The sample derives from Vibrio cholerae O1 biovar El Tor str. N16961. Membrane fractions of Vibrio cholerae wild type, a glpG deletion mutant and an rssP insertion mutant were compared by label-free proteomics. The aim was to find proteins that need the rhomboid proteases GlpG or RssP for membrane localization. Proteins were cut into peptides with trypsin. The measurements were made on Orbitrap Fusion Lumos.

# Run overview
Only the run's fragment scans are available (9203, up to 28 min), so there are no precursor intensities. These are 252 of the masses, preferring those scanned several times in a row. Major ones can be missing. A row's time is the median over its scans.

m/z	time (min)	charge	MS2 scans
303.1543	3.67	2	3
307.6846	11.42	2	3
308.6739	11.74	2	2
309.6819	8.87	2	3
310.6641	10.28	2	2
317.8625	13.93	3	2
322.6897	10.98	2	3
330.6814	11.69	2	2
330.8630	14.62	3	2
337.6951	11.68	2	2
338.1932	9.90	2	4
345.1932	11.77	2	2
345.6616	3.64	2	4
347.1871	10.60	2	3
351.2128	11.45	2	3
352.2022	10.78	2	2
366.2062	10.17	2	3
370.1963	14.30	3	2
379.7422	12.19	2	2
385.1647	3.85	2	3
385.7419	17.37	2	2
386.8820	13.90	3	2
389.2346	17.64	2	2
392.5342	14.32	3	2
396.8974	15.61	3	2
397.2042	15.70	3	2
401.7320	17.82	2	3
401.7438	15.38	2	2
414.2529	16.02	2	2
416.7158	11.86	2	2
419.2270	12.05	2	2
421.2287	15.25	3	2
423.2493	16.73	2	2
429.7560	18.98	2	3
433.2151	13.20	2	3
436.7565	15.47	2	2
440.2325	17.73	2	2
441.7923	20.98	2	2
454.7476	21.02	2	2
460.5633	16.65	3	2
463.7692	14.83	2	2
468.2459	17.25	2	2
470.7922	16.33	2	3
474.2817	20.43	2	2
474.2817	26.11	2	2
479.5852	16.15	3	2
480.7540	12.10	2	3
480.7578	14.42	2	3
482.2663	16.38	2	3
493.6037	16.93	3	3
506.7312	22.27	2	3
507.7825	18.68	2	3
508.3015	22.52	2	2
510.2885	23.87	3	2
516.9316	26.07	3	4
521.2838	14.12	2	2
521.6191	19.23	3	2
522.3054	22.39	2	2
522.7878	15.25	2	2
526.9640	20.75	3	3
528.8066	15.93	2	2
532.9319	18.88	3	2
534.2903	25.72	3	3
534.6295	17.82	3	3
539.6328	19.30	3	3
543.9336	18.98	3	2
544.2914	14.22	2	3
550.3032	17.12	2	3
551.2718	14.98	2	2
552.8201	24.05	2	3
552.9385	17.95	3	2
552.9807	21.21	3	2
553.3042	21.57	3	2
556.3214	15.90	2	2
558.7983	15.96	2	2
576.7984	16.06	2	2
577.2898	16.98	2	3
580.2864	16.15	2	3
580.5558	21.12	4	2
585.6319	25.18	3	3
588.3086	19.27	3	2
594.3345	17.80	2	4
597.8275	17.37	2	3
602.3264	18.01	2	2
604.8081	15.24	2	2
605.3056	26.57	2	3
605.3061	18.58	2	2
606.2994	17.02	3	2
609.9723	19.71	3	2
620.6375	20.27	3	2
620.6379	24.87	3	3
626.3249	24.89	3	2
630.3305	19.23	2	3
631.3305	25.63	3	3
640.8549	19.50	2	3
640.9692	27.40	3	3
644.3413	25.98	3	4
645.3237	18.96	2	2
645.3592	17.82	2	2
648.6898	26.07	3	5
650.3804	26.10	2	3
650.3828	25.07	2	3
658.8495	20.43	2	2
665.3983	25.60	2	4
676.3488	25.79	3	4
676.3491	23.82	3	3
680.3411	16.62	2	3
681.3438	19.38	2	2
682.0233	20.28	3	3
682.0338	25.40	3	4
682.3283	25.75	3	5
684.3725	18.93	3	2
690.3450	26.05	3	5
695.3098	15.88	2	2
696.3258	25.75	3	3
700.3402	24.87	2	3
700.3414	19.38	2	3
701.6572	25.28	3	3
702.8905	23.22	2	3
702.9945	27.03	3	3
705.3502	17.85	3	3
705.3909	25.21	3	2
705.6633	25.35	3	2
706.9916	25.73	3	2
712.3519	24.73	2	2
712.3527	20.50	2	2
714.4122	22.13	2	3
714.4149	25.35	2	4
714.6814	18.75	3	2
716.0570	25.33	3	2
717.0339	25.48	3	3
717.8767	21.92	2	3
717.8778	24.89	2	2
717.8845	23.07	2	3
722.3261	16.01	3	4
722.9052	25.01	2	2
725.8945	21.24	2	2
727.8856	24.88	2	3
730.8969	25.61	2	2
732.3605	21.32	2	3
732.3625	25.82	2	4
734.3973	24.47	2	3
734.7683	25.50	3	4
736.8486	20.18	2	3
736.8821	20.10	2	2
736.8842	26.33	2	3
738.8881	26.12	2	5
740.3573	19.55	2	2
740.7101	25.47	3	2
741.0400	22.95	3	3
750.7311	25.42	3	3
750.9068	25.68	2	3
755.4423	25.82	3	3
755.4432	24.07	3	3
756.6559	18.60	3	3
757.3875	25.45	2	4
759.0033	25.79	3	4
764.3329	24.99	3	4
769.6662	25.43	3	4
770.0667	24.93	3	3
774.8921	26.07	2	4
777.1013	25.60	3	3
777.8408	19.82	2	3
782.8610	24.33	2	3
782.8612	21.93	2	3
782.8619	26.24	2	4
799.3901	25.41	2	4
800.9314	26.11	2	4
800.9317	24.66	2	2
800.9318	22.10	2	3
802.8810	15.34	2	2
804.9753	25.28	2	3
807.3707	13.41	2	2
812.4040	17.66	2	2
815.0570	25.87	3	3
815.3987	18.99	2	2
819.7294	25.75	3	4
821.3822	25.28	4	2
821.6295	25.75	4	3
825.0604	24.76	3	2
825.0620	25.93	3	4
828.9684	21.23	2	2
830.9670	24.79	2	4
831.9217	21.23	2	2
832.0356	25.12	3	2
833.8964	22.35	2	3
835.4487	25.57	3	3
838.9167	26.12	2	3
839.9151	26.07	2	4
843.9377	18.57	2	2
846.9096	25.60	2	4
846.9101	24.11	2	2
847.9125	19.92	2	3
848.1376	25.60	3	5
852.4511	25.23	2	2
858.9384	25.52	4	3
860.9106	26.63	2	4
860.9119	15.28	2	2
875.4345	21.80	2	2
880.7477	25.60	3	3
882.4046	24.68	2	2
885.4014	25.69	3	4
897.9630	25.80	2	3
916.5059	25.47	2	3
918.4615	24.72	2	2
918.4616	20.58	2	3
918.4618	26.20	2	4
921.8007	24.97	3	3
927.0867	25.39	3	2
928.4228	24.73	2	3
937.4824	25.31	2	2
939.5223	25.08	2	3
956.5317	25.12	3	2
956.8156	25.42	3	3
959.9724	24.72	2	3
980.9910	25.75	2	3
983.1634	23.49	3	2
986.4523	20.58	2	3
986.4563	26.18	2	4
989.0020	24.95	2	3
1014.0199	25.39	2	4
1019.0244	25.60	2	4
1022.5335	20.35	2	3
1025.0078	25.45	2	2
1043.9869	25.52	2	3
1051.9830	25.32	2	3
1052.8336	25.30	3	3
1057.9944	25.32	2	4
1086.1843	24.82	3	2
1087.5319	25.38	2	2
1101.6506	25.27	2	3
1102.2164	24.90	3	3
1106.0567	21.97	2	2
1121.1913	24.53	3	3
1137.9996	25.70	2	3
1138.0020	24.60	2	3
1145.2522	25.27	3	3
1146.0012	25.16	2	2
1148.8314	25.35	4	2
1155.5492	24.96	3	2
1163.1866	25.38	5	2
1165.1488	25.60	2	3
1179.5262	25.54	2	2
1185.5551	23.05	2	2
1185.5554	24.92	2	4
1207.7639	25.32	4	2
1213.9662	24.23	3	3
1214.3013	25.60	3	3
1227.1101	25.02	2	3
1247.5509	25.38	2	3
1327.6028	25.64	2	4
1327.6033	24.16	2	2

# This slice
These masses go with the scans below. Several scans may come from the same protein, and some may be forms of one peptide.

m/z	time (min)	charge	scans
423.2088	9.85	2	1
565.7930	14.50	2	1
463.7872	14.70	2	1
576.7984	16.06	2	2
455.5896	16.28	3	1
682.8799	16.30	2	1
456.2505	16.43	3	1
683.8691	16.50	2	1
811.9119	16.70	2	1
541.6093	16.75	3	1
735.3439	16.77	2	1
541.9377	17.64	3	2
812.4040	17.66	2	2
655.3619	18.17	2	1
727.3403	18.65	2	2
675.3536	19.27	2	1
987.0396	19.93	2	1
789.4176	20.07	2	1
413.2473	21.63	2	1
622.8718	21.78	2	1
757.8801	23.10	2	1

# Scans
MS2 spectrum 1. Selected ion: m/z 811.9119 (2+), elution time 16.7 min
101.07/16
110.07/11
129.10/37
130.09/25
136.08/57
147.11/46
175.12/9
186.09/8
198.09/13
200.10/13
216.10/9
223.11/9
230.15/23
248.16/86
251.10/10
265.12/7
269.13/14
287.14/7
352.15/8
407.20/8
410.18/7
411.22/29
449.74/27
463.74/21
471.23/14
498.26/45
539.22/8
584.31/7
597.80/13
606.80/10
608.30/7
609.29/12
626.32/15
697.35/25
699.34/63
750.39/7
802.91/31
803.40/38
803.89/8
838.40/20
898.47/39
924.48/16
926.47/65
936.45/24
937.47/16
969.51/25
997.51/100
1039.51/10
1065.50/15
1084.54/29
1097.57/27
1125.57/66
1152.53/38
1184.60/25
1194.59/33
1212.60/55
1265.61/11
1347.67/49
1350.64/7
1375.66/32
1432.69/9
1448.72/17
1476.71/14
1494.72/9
Sequences that fit: {"ANERIDNIAQSYTK": "confident"}
Protein: Major outer membrane lipoprotein Lpp (lpp, Q9KNA6)
Peak assignments:
- imm(Q), 101.07
- y1-18, 129.10
- y1-17, 130.09
- imm(Y), 136.08
- y1, 147.11
- b2, 186.09
- internal QS-18, 198.09
- internal AQ, 200.10
- internal QS, 216.10
- internal SY-28, 223.11
- y2-18, 230.15
- y2, 248.16
- internal SY, 251.10
- internal YT, 265.12
- a3, 287.14
- internal SYT, 352.15
- b7^2, 407.20
- y3, 411.22
- b8^2, 463.74
- b4, 471.23
- y4, 498.26
- b5, 584.31
- b11-18^2, 597.80
- b11^2, 606.80
- y5-18, 608.30
- y5-17, 609.29
- y5, 626.32
- y6, 697.35
- b6, 699.34
- precursor-18^2, 802.91
- precursor-17^2, 803.40
- a8, 898.47
- y8, 924.48
- b8, 926.47
- a9, 969.51
- b9, 997.51
- y9, 1039.51
- a10, 1097.57
- b10, 1125.57
- a11, 1184.60
- b11-18, 1194.59
- b11, 1212.60
- a12, 1347.67
- b12, 1375.66
- a13, 1448.72
- b13, 1476.71
Likely interfering peptide: GSQHEFVYEVNTGR, charge 2, m/z 811.88; its peaks: y1 175.12, b4 410.18, b5 539.22, y7 838.40, y8 937.47, y9 1084.54, y11 1350.64

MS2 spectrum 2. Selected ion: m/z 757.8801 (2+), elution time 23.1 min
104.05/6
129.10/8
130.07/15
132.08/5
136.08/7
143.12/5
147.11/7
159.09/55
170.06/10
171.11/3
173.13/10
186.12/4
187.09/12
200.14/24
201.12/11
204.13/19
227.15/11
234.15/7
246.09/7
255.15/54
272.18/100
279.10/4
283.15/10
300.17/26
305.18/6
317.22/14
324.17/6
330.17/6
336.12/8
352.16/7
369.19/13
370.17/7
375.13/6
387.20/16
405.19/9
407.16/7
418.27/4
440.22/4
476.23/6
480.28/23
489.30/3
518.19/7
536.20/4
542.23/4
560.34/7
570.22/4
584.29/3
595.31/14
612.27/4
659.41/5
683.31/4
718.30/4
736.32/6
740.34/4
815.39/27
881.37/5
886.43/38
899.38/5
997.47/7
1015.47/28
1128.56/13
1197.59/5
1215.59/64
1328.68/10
Sequences that fit: {"WLSLEAGYDYLGK": "confident"}
Protein: Outer membrane protein OmpA (VC_2213, H9L4R9)
Peak assignments:
- y1-18, 129.10
- imm(Y), 136.08
- internal LG-28, 143.12
- y1, 147.11
- imm(W), 159.09
- internal LG, 171.11
- internal LS-28, 173.13
- y2-18, 186.12
- internal LS, 201.12
- y2, 204.13
- a2, 272.18
- internal YD, 279.10
- b2, 300.17
- y3, 317.22
- internal SLE, 330.17
- internal GYD, 336.12
- b3-18, 369.19
- b3, 387.20
- internal AGYD, 407.16
- y4, 480.28
- y5, 595.31
- y7, 815.39
- y8, 886.43
- y9-18, 997.47
- y9, 1015.47
- y10, 1128.56
- y11-18, 1197.59
- y11, 1215.59
- y12, 1328.68

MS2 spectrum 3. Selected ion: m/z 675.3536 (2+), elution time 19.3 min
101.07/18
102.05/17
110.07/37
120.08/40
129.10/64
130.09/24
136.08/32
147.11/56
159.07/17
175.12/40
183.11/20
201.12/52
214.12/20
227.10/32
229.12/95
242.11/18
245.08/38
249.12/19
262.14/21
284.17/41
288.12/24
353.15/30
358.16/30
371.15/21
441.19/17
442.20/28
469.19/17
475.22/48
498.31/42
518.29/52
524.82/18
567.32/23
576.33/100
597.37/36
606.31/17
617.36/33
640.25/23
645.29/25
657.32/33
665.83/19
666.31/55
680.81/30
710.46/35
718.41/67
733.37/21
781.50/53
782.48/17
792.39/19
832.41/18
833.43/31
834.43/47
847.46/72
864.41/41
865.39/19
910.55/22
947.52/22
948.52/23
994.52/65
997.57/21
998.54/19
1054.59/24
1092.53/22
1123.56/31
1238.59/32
Sequences that fit: {"[Gln->pyro-Glu]-QSPGSEALVTLHK": "confident"}
Protein: HTH cro/C1-type domain-containing protein (VC_1803, Q9KR43)
Peak assignments:
- imm(Q), 101.07
- imm(E), 102.05
- imm(H), 110.07
- y1-18, 129.10
- y1-17, 130.09
- y1, 147.11
- y2, 284.17
- internal SEA, 288.12
- b4, 353.15
- internal PGSE, 371.15
- internal PGSEA, 442.20
- y4, 498.31
- y11-18^2, 567.32
- y11^2, 576.33
- y5, 597.37
- y6, 710.46
- y7, 781.50
- y9, 997.57
- y10, 1054.59

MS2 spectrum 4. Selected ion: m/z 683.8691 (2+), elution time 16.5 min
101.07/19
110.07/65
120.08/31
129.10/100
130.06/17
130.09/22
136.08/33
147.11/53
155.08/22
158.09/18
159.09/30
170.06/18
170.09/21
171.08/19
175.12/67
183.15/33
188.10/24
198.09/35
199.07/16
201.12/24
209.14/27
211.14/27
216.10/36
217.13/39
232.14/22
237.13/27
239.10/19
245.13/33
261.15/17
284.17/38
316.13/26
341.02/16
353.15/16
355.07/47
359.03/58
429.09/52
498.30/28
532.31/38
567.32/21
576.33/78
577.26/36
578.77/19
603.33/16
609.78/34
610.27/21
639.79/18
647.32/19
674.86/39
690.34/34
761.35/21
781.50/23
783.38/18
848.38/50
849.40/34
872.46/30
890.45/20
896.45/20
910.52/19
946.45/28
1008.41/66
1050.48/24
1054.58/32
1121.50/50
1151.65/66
Compared with scan 3, this peptide measures about 17.03 Da heavier. The peaks in common include that scan's y1, y2, y4, y7, y10 and y11^2.
Sequences that fit: {"QSPGSEALVTLHK": "confident"}
Protein: HTH cro/C1-type domain-containing protein (VC_1803, Q9KR43)
Peak assignments:
- a1, 101.07
- imm(H), 110.07
- y1-18, 129.10
- y1-17, 130.09
- y1, 147.11
- a2, 188.10
- b2-18, 198.09
- b2-17, 199.07
- b2, 216.10
- y2, 284.17
- b4-17, 353.15
- y4, 498.30
- y11-18^2, 567.32
- y11^2, 576.33
- precursor-18^2, 674.86
- y7, 781.50
- y8, 910.52
- y10, 1054.58
- y11, 1151.65

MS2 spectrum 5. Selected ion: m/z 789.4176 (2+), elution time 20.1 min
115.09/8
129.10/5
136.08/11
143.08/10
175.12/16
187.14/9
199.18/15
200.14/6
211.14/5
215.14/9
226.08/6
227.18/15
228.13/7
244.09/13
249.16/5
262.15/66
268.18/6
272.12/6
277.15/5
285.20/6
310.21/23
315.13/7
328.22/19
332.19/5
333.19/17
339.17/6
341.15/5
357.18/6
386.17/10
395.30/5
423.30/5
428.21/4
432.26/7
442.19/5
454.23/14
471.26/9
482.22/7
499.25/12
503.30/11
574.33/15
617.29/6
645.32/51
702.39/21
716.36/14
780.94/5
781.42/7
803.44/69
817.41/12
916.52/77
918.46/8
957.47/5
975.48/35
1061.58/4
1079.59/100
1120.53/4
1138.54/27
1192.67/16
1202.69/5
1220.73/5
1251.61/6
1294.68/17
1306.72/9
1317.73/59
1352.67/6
Sequences that fit: {"AAENLYLTQAAVSAR": "confident"}
Protein: Transcriptional regulator, LysR family (VC_A1020, Q9KKT0)
Peak assignments:
- a2, 115.09
- imm(Y), 136.08
- b2, 143.08
- y1, 175.12
- internal LT-28, 187.14
- internal NL-28, 200.14
- internal LT, 215.14
- internal EN-18, 226.08
- internal NL, 228.13
- internal EN, 244.09
- internal LY-28, 249.16
- b3, 272.12
- internal LY, 277.15
- internal AEN, 315.13
- y3, 333.19
- internal ENL-18, 339.17
- internal ENL, 357.18
- b4, 386.17
- y4, 432.26
- a5, 471.26
- b5-17, 482.22
- b5, 499.25
- y5, 503.30
- y6, 574.33
- y7, 702.39
- y8, 803.44
- y9, 916.52
- y10-18, 1061.58
- y10, 1079.59
- y11, 1192.67
- y12, 1306.72
Likely interfering peptide: LLTLYGTTAPSEQGK, charge 2, m/z 789.92; its peaks: b2 227.18, b3 328.22, y3 332.19, y6 645.32, y7 716.36, y8 817.41, y9 918.46, y10 975.48, y11 1138.54, y13 1352.67

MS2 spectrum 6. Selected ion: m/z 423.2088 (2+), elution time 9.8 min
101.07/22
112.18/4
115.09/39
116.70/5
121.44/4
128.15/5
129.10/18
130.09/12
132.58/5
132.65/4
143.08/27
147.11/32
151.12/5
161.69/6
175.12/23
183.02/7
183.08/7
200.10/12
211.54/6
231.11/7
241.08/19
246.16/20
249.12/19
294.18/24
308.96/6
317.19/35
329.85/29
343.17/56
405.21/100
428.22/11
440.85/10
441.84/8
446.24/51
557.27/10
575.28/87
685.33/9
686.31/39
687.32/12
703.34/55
Sequences that fit: {"AAQEEAAR": "confident"}
Protein: Major outer membrane lipoprotein Lpp (lpp, Q9KNA6)
Peak assignments:
- imm(Q), 101.07
- a2, 115.09
- b2, 143.08
- y1, 175.12
- internal AQ, 200.10
- y2, 246.16
- y3, 317.19
- y6-18^2, 343.17
- y4-18, 428.22
- y4, 446.24
- y5-18, 557.27
- y5, 575.28
- y6-18, 685.33
- y6-17, 686.31
- y6, 703.34

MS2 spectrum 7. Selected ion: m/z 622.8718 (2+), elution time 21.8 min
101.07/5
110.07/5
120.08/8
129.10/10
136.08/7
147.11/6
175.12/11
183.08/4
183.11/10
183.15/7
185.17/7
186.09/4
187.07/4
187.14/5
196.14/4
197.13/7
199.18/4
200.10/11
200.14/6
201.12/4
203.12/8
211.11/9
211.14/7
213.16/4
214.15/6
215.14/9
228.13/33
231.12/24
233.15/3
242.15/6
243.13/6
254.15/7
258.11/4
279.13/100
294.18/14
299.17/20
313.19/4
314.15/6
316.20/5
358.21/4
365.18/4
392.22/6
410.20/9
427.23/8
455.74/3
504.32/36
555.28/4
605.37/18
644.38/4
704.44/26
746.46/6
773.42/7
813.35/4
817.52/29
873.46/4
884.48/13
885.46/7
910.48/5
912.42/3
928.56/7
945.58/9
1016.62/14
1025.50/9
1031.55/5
Sequences that fit: {"LNAQIVTPIFK with an M+1 precursor": "probable"}
Protein: UPF0246 protein VC_2355 (VC_2355, Q9KPL2)
Peak assignments:
- imm(Q), 101.07
- imm(F), 120.08
- y1-18, 129.10
- y1, 147.11
- a2, 200.14
- b2-17, 211.11
- b2, 228.13
- y2, 294.18
- b3, 299.17
- internal AQI, 313.19
- internal NAQ, 314.15
- internal PIF, 358.21
- b4-17, 410.20
- b4, 427.23
- y4, 504.32
- y5, 605.37
- y6, 704.44
- y7, 817.52
- y8-17, 928.56
- y8, 945.58
- y9, 1016.62

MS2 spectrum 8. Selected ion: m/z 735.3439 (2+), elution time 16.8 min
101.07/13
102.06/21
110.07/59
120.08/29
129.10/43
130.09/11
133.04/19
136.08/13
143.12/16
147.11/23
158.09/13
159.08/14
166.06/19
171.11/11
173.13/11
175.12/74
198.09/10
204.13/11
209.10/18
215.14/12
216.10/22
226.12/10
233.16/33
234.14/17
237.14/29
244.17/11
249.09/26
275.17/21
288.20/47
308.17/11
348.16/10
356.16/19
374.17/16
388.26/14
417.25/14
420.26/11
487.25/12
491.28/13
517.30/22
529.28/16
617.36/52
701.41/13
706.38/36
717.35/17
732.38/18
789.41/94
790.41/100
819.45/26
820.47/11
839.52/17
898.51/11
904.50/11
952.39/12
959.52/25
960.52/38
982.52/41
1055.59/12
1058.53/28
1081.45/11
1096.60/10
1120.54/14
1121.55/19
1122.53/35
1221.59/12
Sequences that fit: {"M[Oxidation]TVC[Carbamidomethyl]NM[Oxidation]AIELGAK": "probable"}
Protein: 3-isopropylmalate dehydratase large subunit (leuC, Q9KP81)
Peak assignments:
- imm(E), 102.06
- y1-18, 129.10
- y1-17, 130.09
- imm(C(cam)), 133.04
- y1, 147.11
- b2, 249.09
- y3, 275.17
- b3, 348.16
- y4, 388.26
- y5, 517.30
- y7, 701.41
- y9-64, 898.51
- y10-64, 1058.53
- y10, 1122.53
- y11, 1221.59

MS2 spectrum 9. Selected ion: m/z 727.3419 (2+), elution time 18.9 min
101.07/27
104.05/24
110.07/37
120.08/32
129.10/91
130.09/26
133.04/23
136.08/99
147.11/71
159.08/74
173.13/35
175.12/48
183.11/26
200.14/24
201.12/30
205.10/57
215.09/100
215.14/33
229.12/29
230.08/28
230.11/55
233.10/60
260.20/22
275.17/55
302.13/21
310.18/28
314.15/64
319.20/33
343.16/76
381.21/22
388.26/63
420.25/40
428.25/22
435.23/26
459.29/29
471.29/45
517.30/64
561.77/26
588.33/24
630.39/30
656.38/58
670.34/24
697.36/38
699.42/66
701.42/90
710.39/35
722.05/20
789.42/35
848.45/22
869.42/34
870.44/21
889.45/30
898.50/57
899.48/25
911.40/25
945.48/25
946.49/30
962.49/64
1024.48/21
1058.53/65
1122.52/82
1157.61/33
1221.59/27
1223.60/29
Relative to scan 8, the neutral mass is about 16.00 Da lighter. Shared peaks include that scan's y1, y3, y4, y5, y7, y10 and y11.
Sequences that fit: {"MTVC[Carbamidomethyl]NM[Oxidation]AIELGAK": "probable"}
Protein: 3-isopropylmalate dehydratase large subunit (leuC, Q9KP81)
Peak assignments:
- imm(M), 104.05
- y1-18, 129.10
- y1-17, 130.09
- imm(C(cam)), 133.04
- y1, 147.11
- y2-18, 200.14
- y2-17, 201.12
- a2, 205.10
- b2-18, 215.09
- b2, 233.10
- y3, 275.17
- b3-18, 314.15
- y4, 388.26
- y5, 517.30
- y10^2, 561.77
- y6, 630.39
- y7, 701.42
- y8, 848.45
- y9-64, 898.50
- y9-17, 945.48
- y9, 962.49
- y10-64, 1058.53
- y10, 1122.52
- y11, 1221.59

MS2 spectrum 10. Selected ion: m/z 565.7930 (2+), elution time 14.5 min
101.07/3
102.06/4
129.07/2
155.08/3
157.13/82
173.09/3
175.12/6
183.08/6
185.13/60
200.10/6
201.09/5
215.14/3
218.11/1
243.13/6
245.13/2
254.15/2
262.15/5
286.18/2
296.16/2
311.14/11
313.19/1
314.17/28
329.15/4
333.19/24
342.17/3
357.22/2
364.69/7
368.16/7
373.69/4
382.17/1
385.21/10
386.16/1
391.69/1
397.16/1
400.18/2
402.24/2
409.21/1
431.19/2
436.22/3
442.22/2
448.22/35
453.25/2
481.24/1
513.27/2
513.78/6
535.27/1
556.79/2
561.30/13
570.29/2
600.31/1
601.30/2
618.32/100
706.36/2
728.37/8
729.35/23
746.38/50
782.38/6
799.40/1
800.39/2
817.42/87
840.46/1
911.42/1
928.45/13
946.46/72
Sequences that fit: {"ALEAQGIDASR": "confident"}
Protein: Outer membrane protein OmpA (VC_2213, H9L4R9)
Peak assignments:
- imm(Q), 101.07
- imm(E), 102.06
- a2, 157.13
- internal EA-28, 173.09
- y1, 175.12
- internal EA-18, 183.08
- b2, 185.13
- internal AQ, 200.10
- internal EA, 201.09
- internal LE-28, 215.14
- internal LE, 243.13
- y2-17, 245.13
- y2, 262.15
- a3, 286.18
- b3-18, 296.16
- internal EAQ-18, 311.14
- b3, 314.17
- internal EAQ, 329.15
- y3, 333.19
- y7-18^2, 364.69
- y7^2, 373.69
- b4, 385.21
- y8^2, 409.21
- y4-17, 431.19
- y4, 448.22
- b5, 513.27
- precursor-18^2, 556.79
- y5, 561.30
- b6, 570.29
- y6-18, 600.31
- y6-17, 601.30
- y6, 618.32
- y7-18, 728.37
- y7-17, 729.35
- y7, 746.38
- y8-18, 799.40
- y8-17, 800.39
- y8, 817.42
- y9-18, 928.45
- y9, 946.46

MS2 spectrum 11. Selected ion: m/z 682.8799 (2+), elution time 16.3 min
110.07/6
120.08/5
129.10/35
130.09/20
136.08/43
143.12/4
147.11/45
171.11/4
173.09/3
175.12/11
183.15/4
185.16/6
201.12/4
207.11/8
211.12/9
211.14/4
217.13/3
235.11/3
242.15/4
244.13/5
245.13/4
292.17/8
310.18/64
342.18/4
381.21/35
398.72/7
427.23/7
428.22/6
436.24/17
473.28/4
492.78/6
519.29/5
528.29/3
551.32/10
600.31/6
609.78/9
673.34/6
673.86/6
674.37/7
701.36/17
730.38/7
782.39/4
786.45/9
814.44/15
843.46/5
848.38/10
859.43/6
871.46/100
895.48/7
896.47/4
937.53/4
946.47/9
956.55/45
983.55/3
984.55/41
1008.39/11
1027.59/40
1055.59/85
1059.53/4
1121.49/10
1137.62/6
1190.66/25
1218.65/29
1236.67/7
Sequences that fit: {"ARAETATLGIAYK": "confident"}
Protein: Outer membrane protein OmpA (VC_2213, H9L4R9)
Peak assignments:
- y1-18, 129.10
- y1-17, 130.09
- imm(Y), 136.08
- internal LG-28, 143.12
- y1, 147.11
- internal LG, 171.11
- internal TA, 173.09
- internal AY-28, 207.11
- b2-17, 211.12
- internal AY, 235.11
- internal GIA, 242.15
- y2-18, 292.17
- y2, 310.18
- b7-18^2, 342.18
- y3, 381.21
- b8-18^2, 398.72
- b9-18^2, 427.23
- b4, 428.22
- b9^2, 436.24
- b10^2, 492.78
- b11-18^2, 519.29
- b11^2, 528.29
- y5, 551.32
- b6, 600.31
- precursor-17^2, 674.37
- b7, 701.36
- a8, 786.45
- b8, 814.44
- b9, 871.46
- y9, 937.53
- a10, 956.55
- b10, 984.55
- a11, 1027.59
- b11, 1055.59
- y11, 1137.62
- a12, 1190.66
- b12, 1218.65

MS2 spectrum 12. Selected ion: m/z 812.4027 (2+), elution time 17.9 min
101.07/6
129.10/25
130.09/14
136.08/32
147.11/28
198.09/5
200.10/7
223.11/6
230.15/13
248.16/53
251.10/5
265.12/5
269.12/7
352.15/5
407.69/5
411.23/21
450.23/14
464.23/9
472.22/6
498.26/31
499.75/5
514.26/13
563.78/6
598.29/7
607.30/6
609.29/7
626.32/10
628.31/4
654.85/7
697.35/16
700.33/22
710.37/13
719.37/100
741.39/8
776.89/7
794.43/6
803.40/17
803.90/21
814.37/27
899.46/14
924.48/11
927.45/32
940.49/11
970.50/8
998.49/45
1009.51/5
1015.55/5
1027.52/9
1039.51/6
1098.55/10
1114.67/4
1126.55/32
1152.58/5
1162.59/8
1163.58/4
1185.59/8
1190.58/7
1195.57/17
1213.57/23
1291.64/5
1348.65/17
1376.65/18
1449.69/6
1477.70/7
Compared with scan 1, this peptide measures about 0.98 Da heavier. Recurring here: that scan's y1, y2, y3, y4, y5, y6, y8 and y9. Moved by the same mass, divided by the ion's charge: that scan's b4 to 472.22, b6 to 700.33, b7^2 to 407.69, b8 to 927.45, b8^2 to 464.23.
Sequences that fit: {"AN[Deamidated]ERIDNIAQSYTK": "confident"}
Protein: Major outer membrane lipoprotein Lpp (lpp, Q9KNA6)
Peak assignments:
- imm(Q), 101.07
- y1-18, 129.10
- y1-17, 130.09
- imm(Y), 136.08
- y1, 147.11
- internal AQ, 200.10
- internal SY-28, 223.11
- y2-18, 230.15
- y2, 248.16
- internal SY, 251.10
- internal YT, 265.12
- internal SYT, 352.15
- b7^2, 407.69
- y3, 411.23
- b8^2, 464.23
- b4, 472.22
- y4, 498.26
- b9^2, 499.75
- internal N[Deamidated]ERI, 514.26
- b10^2, 563.78
- b11-18^2, 598.29
- b11^2, 607.30
- y5-17, 609.29
- y5, 626.32
- y11^2, 654.85
- y6, 697.35
- b6, 700.33
- y12-18^2, 710.37
- y12^2, 719.37
- y13^2, 776.89
- precursor-18^2, 803.40
- precursor-17^2, 803.90
- b7, 814.37
- a8, 899.46
- y8, 924.48
- b8, 927.45
- a9, 970.50
- b9, 998.49
- y9, 1039.51
- a10, 1098.55
- b10, 1126.55
- y10, 1152.58
- a11, 1185.59
- b11-18, 1195.57
- b11, 1213.57
- a12, 1348.65
- b12, 1376.65
- a13, 1449.69
- b13, 1477.70

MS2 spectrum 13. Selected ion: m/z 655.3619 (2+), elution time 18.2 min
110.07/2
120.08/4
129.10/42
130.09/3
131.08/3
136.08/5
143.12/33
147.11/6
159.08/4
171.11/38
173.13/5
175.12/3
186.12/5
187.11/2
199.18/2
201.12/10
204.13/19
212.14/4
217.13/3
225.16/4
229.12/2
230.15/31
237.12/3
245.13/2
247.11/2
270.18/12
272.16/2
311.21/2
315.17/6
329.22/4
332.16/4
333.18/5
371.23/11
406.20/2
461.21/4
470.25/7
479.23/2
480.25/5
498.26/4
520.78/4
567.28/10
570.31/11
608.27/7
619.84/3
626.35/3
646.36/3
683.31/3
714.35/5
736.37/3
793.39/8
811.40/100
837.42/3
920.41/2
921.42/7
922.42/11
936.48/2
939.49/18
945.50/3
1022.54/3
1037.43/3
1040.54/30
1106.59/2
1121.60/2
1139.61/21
Sequences that fit: unidentified

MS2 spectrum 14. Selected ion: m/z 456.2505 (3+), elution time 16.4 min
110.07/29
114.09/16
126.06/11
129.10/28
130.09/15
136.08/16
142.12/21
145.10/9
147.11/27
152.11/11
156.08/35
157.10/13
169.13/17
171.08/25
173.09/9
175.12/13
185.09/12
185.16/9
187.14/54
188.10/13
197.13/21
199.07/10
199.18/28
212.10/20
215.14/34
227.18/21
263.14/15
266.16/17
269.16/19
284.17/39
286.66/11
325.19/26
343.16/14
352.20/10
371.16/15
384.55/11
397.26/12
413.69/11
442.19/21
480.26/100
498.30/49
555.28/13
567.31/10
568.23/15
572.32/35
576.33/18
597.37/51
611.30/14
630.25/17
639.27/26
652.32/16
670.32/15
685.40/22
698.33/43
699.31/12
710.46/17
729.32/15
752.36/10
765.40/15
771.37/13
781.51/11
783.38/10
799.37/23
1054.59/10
Same neutral mass as scan 4, in a different charge state and at about the same time. The peaks in common include that scan's y1, y2, y4, y10 and y11^2.
Sequences that fit: {"QSPGSEALVTLHK": "confident"}
Protein: HTH cro/C1-type domain-containing protein (VC_1803, Q9KR43)
Peak assignments:
- imm(H), 110.07
- y1-18, 129.10
- y1-17, 130.09
- y1, 147.11
- a2, 188.10
- b2-17, 199.07
- y2-18, 266.16
- y2, 284.17
- y10^3, 352.20
- internal PGSE, 371.16
- y11^3, 384.55
- y3, 397.26
- internal PGSEA, 442.19
- y4, 498.30
- internal PGSEAL, 555.28
- y11^2, 576.33
- y5, 597.37
- b7-18, 639.27
- y6, 710.46
- b8-18, 752.36
- y10, 1054.59

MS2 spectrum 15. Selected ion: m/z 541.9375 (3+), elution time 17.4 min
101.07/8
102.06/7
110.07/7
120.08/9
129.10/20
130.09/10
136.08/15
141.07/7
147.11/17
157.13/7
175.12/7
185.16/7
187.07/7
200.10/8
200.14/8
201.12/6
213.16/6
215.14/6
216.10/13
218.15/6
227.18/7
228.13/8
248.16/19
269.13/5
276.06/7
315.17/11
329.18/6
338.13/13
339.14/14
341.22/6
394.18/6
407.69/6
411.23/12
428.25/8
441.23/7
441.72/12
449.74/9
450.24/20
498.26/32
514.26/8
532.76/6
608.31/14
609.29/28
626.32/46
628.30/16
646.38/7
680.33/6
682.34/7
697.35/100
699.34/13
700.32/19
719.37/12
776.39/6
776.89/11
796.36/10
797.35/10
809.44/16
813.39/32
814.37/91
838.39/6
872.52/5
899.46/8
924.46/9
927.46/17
Same neutral mass as scan 12, at another charge. Shared peaks include that scan's y1, y2, y3, y4, y5, y6, y12^2 and y13^2.
Sequences that fit: {"AN[Deamidated]ERIDNIAQSYTK": "confident"}
Protein: Major outer membrane lipoprotein Lpp (lpp, Q9KNA6)
Peak assignments:
- imm(Q), 101.07
- imm(E), 102.06
- y1-18, 129.10
- y1-17, 130.09
- imm(Y), 136.08
- y1, 147.11
- b2, 187.07
- internal AQ, 200.10
- internal NI-28, 200.14
- internal QS, 216.10
- internal NI, 228.13
- y2, 248.16
- b7^2, 407.69
- y3, 411.23
- y4, 498.26
- y5-18, 608.31
- y5-17, 609.29
- y5, 626.32
- y6-17, 680.33
- y6, 697.35
- b6, 700.32
- y12^2, 719.37
- y13^2, 776.89
- b7-18, 796.36
- b7-17, 797.35
- b7, 814.37
- a8, 899.46
- b8, 927.46

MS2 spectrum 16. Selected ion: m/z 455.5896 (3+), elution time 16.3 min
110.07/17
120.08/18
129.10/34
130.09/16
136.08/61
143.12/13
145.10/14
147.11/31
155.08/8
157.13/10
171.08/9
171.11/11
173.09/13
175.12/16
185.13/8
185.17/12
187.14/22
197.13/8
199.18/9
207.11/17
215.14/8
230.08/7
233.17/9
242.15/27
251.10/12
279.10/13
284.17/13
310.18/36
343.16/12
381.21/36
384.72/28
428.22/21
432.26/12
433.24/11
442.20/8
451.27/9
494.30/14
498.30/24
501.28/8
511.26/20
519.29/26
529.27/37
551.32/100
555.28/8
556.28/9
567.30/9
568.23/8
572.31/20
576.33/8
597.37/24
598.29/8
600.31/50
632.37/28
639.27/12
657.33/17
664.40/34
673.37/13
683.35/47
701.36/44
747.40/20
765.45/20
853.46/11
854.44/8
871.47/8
The same neutral mass as scan 11, in a different charge state and at about the same time. Shared peaks include scan 11's b4, b6, b7, b9, y1, y2, y3 and y5.
Sequences that fit: {"ARAETATLGIAYK": "confident"}
Protein: Outer membrane protein OmpA (VC_2213, H9L4R9)
Peak assignments:
- y1-18, 129.10
- y1-17, 130.09
- imm(Y), 136.08
- internal LG-28, 143.12
- internal TA-28, 145.10
- y1, 147.11
- internal TA-18, 155.08
- internal IA-28, 157.13
- internal LG, 171.11
- internal TA, 173.09
- internal IA, 185.13
- internal TL-28, 187.14
- internal TL-18, 197.13
- internal TL, 215.14
- internal GIA, 242.15
- y2, 310.18
- y3, 381.21
- b4, 428.22
- y4, 494.30
- a5, 501.28
- b5-18, 511.26
- b11-18^2, 519.29
- b5, 529.27
- y5, 551.32
- a6, 572.31
- b6, 600.31
- y6, 664.40
- a7, 673.37
- b7-18, 683.35
- b7, 701.36
- y7, 765.45
- b9-18, 853.46
- b9-17, 854.44
- b9, 871.47

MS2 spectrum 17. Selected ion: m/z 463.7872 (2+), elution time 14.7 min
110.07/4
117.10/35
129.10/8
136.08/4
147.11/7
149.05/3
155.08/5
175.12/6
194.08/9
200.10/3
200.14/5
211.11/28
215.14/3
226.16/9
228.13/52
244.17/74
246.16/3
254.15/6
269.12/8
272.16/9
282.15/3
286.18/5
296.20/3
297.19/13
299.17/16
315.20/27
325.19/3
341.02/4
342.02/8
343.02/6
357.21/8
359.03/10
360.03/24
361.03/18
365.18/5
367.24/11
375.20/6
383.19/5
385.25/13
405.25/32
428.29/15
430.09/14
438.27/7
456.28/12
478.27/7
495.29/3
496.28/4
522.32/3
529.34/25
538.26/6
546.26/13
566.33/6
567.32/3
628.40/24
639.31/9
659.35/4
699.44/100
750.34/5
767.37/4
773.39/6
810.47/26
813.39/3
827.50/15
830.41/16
Sequences that fit: {"VQAVTLAPK": "confident"}
Protein: Outer membrane protein OmpA (VC_2213, H9L4R9)
Peak assignments:
- y1-18, 129.10
- y1, 147.11
- internal QA, 200.10
- a2, 200.14
- b2-17, 211.11
- internal TL, 215.14
- y2-18, 226.16
- b2, 228.13
- y2, 244.17
- internal AVT-18, 254.15
- internal AVT, 272.16
- b3-17, 282.15
- internal TLA, 286.18
- y3-18, 297.19
- b3, 299.17
- y3, 315.20
- internal AVTL, 385.25
- y8-18^2, 405.25
- y4, 428.29
- y5, 529.34
- y6, 628.40
- y7, 699.44
- y8-17, 810.47
- y8, 827.50
Likely interfering peptide: HKELIQTYAER, charge 3, m/z 463.25; its peaks: y1 175.12, y3 375.20, y4 538.26, y5 639.31, y6 767.37

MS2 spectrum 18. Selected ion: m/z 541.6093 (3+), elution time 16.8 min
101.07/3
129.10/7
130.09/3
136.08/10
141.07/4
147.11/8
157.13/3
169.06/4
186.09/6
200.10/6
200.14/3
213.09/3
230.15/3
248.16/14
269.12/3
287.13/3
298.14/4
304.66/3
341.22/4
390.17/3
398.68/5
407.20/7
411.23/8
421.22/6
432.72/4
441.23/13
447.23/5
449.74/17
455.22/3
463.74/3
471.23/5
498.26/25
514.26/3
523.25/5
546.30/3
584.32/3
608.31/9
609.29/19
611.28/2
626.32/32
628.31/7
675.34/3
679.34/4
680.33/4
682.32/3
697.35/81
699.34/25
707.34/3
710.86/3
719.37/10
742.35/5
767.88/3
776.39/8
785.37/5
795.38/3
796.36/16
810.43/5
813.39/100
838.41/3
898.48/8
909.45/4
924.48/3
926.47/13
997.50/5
Same neutral mass as scan 1, at another charge and at about the same time. Shared peaks include that scan's b9, y1, y2, y3, y4, y5, y6 and y8.
Sequences that fit: {"ANERIDNIAQSYTK": "confident"}
Protein: Major outer membrane lipoprotein Lpp (lpp, Q9KNA6)
Peak assignments:
- imm(Q), 101.07
- y1-18, 129.10
- y1-17, 130.09
- imm(Y), 136.08
- y1, 147.11
- b2-17, 169.06
- b2, 186.09
- internal AQ, 200.10
- y2-18, 230.15
- y2, 248.16
- a3, 287.13
- y5-18^2, 304.66
- b7-17^2, 398.68
- b7^2, 407.20
- y3, 411.23
- b8-17^2, 455.22
- b8^2, 463.74
- b4, 471.23
- y4, 498.26
- internal ERID, 514.26
- b5, 584.32
- y5-18, 608.31
- y5-17, 609.29
- y5, 626.32
- y6-18, 679.34
- y6-17, 680.33
- b6-17, 682.32
- y6, 697.35
- b6, 699.34
- y12-17^2, 710.86
- y12^2, 719.37
- y13-17^2, 767.88
- y13^2, 776.39
- b7-18, 795.38
- b7-17, 796.36
- y7, 810.43
- b7, 813.39
- a8, 898.48
- b8-17, 909.45
- y8, 924.48
- b8, 926.47
- b9, 997.50
Likely interfering peptide: GSQHEFVYEVNTGR, charge 3, m/z 541.59; its peaks: y4 447.23, y5 546.30, y6 675.34, y7 838.41

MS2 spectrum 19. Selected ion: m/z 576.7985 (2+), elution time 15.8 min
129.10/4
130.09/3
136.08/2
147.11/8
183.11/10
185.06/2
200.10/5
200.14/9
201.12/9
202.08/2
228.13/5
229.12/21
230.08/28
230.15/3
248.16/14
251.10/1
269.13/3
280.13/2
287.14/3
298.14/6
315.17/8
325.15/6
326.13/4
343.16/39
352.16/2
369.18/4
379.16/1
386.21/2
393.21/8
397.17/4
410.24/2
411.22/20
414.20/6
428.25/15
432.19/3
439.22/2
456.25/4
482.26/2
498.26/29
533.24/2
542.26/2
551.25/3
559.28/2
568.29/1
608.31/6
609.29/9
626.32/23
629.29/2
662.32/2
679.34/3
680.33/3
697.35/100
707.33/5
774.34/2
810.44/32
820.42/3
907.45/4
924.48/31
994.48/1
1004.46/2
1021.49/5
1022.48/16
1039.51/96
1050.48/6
Compared with scan 18, the neutral mass is about 470.22 Da lighter. The peaks in common include scan 18's y1, y2, y3, y4, y5, y6, y7 and y8. Moved by the same mass: scan 18's b6 to 229.12 (b2 here), b7 to 343.16 (b3 here), b8 to 456.25 (b4 here).
Sequences that fit: {"IDNIAQSYTK": "confident"}
Protein: Major outer membrane lipoprotein Lpp (lpp, Q9KNA6)
Peak assignments:
- y1-18, 129.10
- y1-17, 130.09
- imm(Y), 136.08
- y1, 147.11
- internal AQ, 200.10
- internal NI-28, 200.14
- a2, 201.12
- internal DN-28, 202.08
- internal NI, 228.13
- b2, 229.12
- internal DN, 230.08
- y2-18, 230.15
- y2, 248.16
- internal SY, 251.10
- internal AQS-18, 269.13
- internal AQS, 287.14
- a3, 315.17
- b3-18, 325.15
- b3-17, 326.13
- b3, 343.16
- internal QSY, 379.16
- y3-18, 393.21
- y3, 411.22
- internal DNIA, 414.20
- a4, 428.25
- b4-17, 439.22
- b4, 456.25
- y4, 498.26
- precursor-17^2, 568.29
- y5-18, 608.31
- y5-17, 609.29
- y5, 626.32
- y6-18, 679.34
- y6-17, 680.33
- y6, 697.35
- y7, 810.44
- y8-17, 907.45
- y8, 924.48
- y9-18, 1021.49
- y9-17, 1022.48
- y9, 1039.51

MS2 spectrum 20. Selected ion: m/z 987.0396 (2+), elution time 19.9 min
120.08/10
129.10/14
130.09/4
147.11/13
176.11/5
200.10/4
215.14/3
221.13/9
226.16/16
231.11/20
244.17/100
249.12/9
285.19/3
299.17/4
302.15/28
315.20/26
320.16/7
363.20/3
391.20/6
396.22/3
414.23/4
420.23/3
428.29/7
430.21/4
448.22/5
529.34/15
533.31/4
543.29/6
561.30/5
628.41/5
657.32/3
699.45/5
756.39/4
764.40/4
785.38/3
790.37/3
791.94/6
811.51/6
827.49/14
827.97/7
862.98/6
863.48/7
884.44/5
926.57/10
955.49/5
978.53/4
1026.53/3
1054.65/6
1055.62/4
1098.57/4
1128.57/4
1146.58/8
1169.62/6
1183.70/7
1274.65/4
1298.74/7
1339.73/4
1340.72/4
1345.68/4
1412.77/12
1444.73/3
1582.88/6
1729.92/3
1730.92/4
Against scan 17, this peptide measures about 1046.50 Da heavier. Recurring here: scan 17's y1, y2, y3, y4, y5 and y6. Moved by the same mass: scan 17's b2 to 1274.65 (b12 here), b3 to 1345.68 (b13 here).
Sequences that fit: {"FTAAGLNDEKVQAVTLAPK": "confident"}
Protein: Outer membrane protein OmpA (VC_2213, H9L4R9)
Peak assignments:
- imm(F), 120.08
- y1-18, 129.10
- y1-17, 130.09
- y1, 147.11
- internal QA, 200.10
- internal TL, 215.14
- a2, 221.13
- y2-18, 226.16
- b2-18, 231.11
- y2, 244.17
- b2, 249.12
- internal VQA, 299.17
- b3-18, 302.15
- y3, 315.20
- b3, 320.16
- a4, 363.20
- b4, 391.20
- a5, 420.23
- y4, 428.29
- b5-18, 430.21
- b5, 448.22
- y5, 529.34
- a6, 533.31
- b6-18, 543.29
- b6, 561.30
- y6, 628.41
- b15-18^2, 764.40
- b8, 790.37
- y15^2, 791.94
- y17^2, 862.98
- y17^2 13C, 863.48
- y9, 926.57
- precursor-17^2, 978.53
- y10, 1054.65
- b11-18, 1128.57
- b11, 1146.58
- y11, 1183.70
- b12, 1274.65
- y12, 1298.74
- b13, 1345.68
- y13, 1412.77
- b14, 1444.73
- y15, 1582.88
- b17, 1729.92
- b17 13C, 1730.92

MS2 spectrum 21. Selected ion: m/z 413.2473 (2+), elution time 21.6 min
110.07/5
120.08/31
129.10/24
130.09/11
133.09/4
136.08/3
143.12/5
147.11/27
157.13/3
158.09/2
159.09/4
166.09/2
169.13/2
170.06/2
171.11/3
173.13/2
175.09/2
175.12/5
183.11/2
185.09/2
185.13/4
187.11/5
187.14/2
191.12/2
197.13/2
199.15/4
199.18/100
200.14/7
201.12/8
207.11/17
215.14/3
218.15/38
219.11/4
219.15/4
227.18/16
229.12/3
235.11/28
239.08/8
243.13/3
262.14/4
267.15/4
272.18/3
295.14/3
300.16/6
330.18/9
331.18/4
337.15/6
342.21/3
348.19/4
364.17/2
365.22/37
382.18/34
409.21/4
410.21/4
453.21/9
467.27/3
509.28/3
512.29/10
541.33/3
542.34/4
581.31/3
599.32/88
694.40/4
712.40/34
Sequences that fit: {"IISFFAK": "confident"}
Protein: UPF0246 protein VC_2355 (VC_2355, Q9KPL2)
Peak assignments:
- imm(F), 120.08
- y1-18, 129.10
- y1-17, 130.09
- y1, 147.11
- internal FA-28, 191.12
- a2, 199.18
- y2-18, 200.14
- y2-17, 201.12
- internal SF-28, 207.11
- y2, 218.15
- internal FA, 219.11
- y2 13C, 219.15
- b2, 227.18
- internal SF, 235.11
- internal FF-28, 267.15
- internal FF, 295.14
- y3-17, 348.19
- internal SFF-18, 364.17
- y3, 365.22
- internal SFF, 382.18
- internal SFFA, 453.21
- y4, 512.29
- y5-18, 581.31
- y5, 599.32
- y6-18, 694.40
- y6, 712.40

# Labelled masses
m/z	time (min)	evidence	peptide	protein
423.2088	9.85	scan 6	AAQEEAAR	lpp
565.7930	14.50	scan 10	ALEAQGIDASR	Outer membrane protein OmpA (H9L4R9)
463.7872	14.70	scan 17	VQAVTLAPK	Outer membrane protein OmpA (H9L4R9)
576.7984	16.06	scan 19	IDNIAQSYTK	lpp
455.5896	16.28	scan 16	ARAETATLGIAYK	Outer membrane protein OmpA (H9L4R9)
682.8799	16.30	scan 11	ARAETATLGIAYK	Outer membrane protein OmpA (H9L4R9)
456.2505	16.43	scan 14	QSPGSEALVTLHK	HTH cro/C1-type domain-containing protein (Q9KR43)
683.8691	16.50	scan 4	QSPGSEALVTLHK	HTH cro/C1-type domain-containing protein (Q9KR43)
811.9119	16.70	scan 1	ANERIDNIAQSYTK	lpp
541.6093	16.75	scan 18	ANERIDNIAQSYTK	lpp
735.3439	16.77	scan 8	M[Oxidation]TVC[Carbamidomethyl]NM[Oxidation]AIELGAK	leuC
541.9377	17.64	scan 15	AN[Deamidated]ERIDNIAQSYTK	lpp
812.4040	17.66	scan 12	AN[Deamidated]ERIDNIAQSYTK	lpp
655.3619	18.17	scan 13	unknown	-
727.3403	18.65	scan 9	MTVC[Carbamidomethyl]NM[Oxidation]AIELGAK	leuC
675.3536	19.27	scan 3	[Gln->pyro-Glu]-QSPGSEALVTLHK	HTH cro/C1-type domain-containing protein (Q9KR43)
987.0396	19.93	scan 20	FTAAGLNDEKVQAVTLAPK	Outer membrane protein OmpA (H9L4R9)
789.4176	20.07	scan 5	AAENLYLTQAAVSAR	Transcriptional regulator, LysR family (Q9KKT0)
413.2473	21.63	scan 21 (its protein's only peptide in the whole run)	IISFFAK	VC_2355 (rests on one peptide)
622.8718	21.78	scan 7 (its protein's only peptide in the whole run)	LNAQIVTPIFK with an M+1 precursor	VC_2355 (rests on one peptide)
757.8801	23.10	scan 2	WLSLEAGYDYLGK	Outer membrane protein OmpA (H9L4R9)

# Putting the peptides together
- Scans 1, 6, 12, 15, 18 and 19: 3 peptides of Major outer membrane lipoprotein Lpp (lpp, Q9KNA6). These scans cover residues 98-119 of its 119 residues.
- Scans 2, 10, 11, 16, 17 and 20: 5 peptides of Outer membrane protein OmpA (VC_2213, H9L4R9). These scans cover residues 62-93, 156-168 and 271-281 of its 321 residues.
- Scans 7 and 21: 2 peptides of UPF0246 protein VC_2355 (VC_2355, Q9KPL2). These scans cover residues 184-194 and 203-209 of its 257 residues.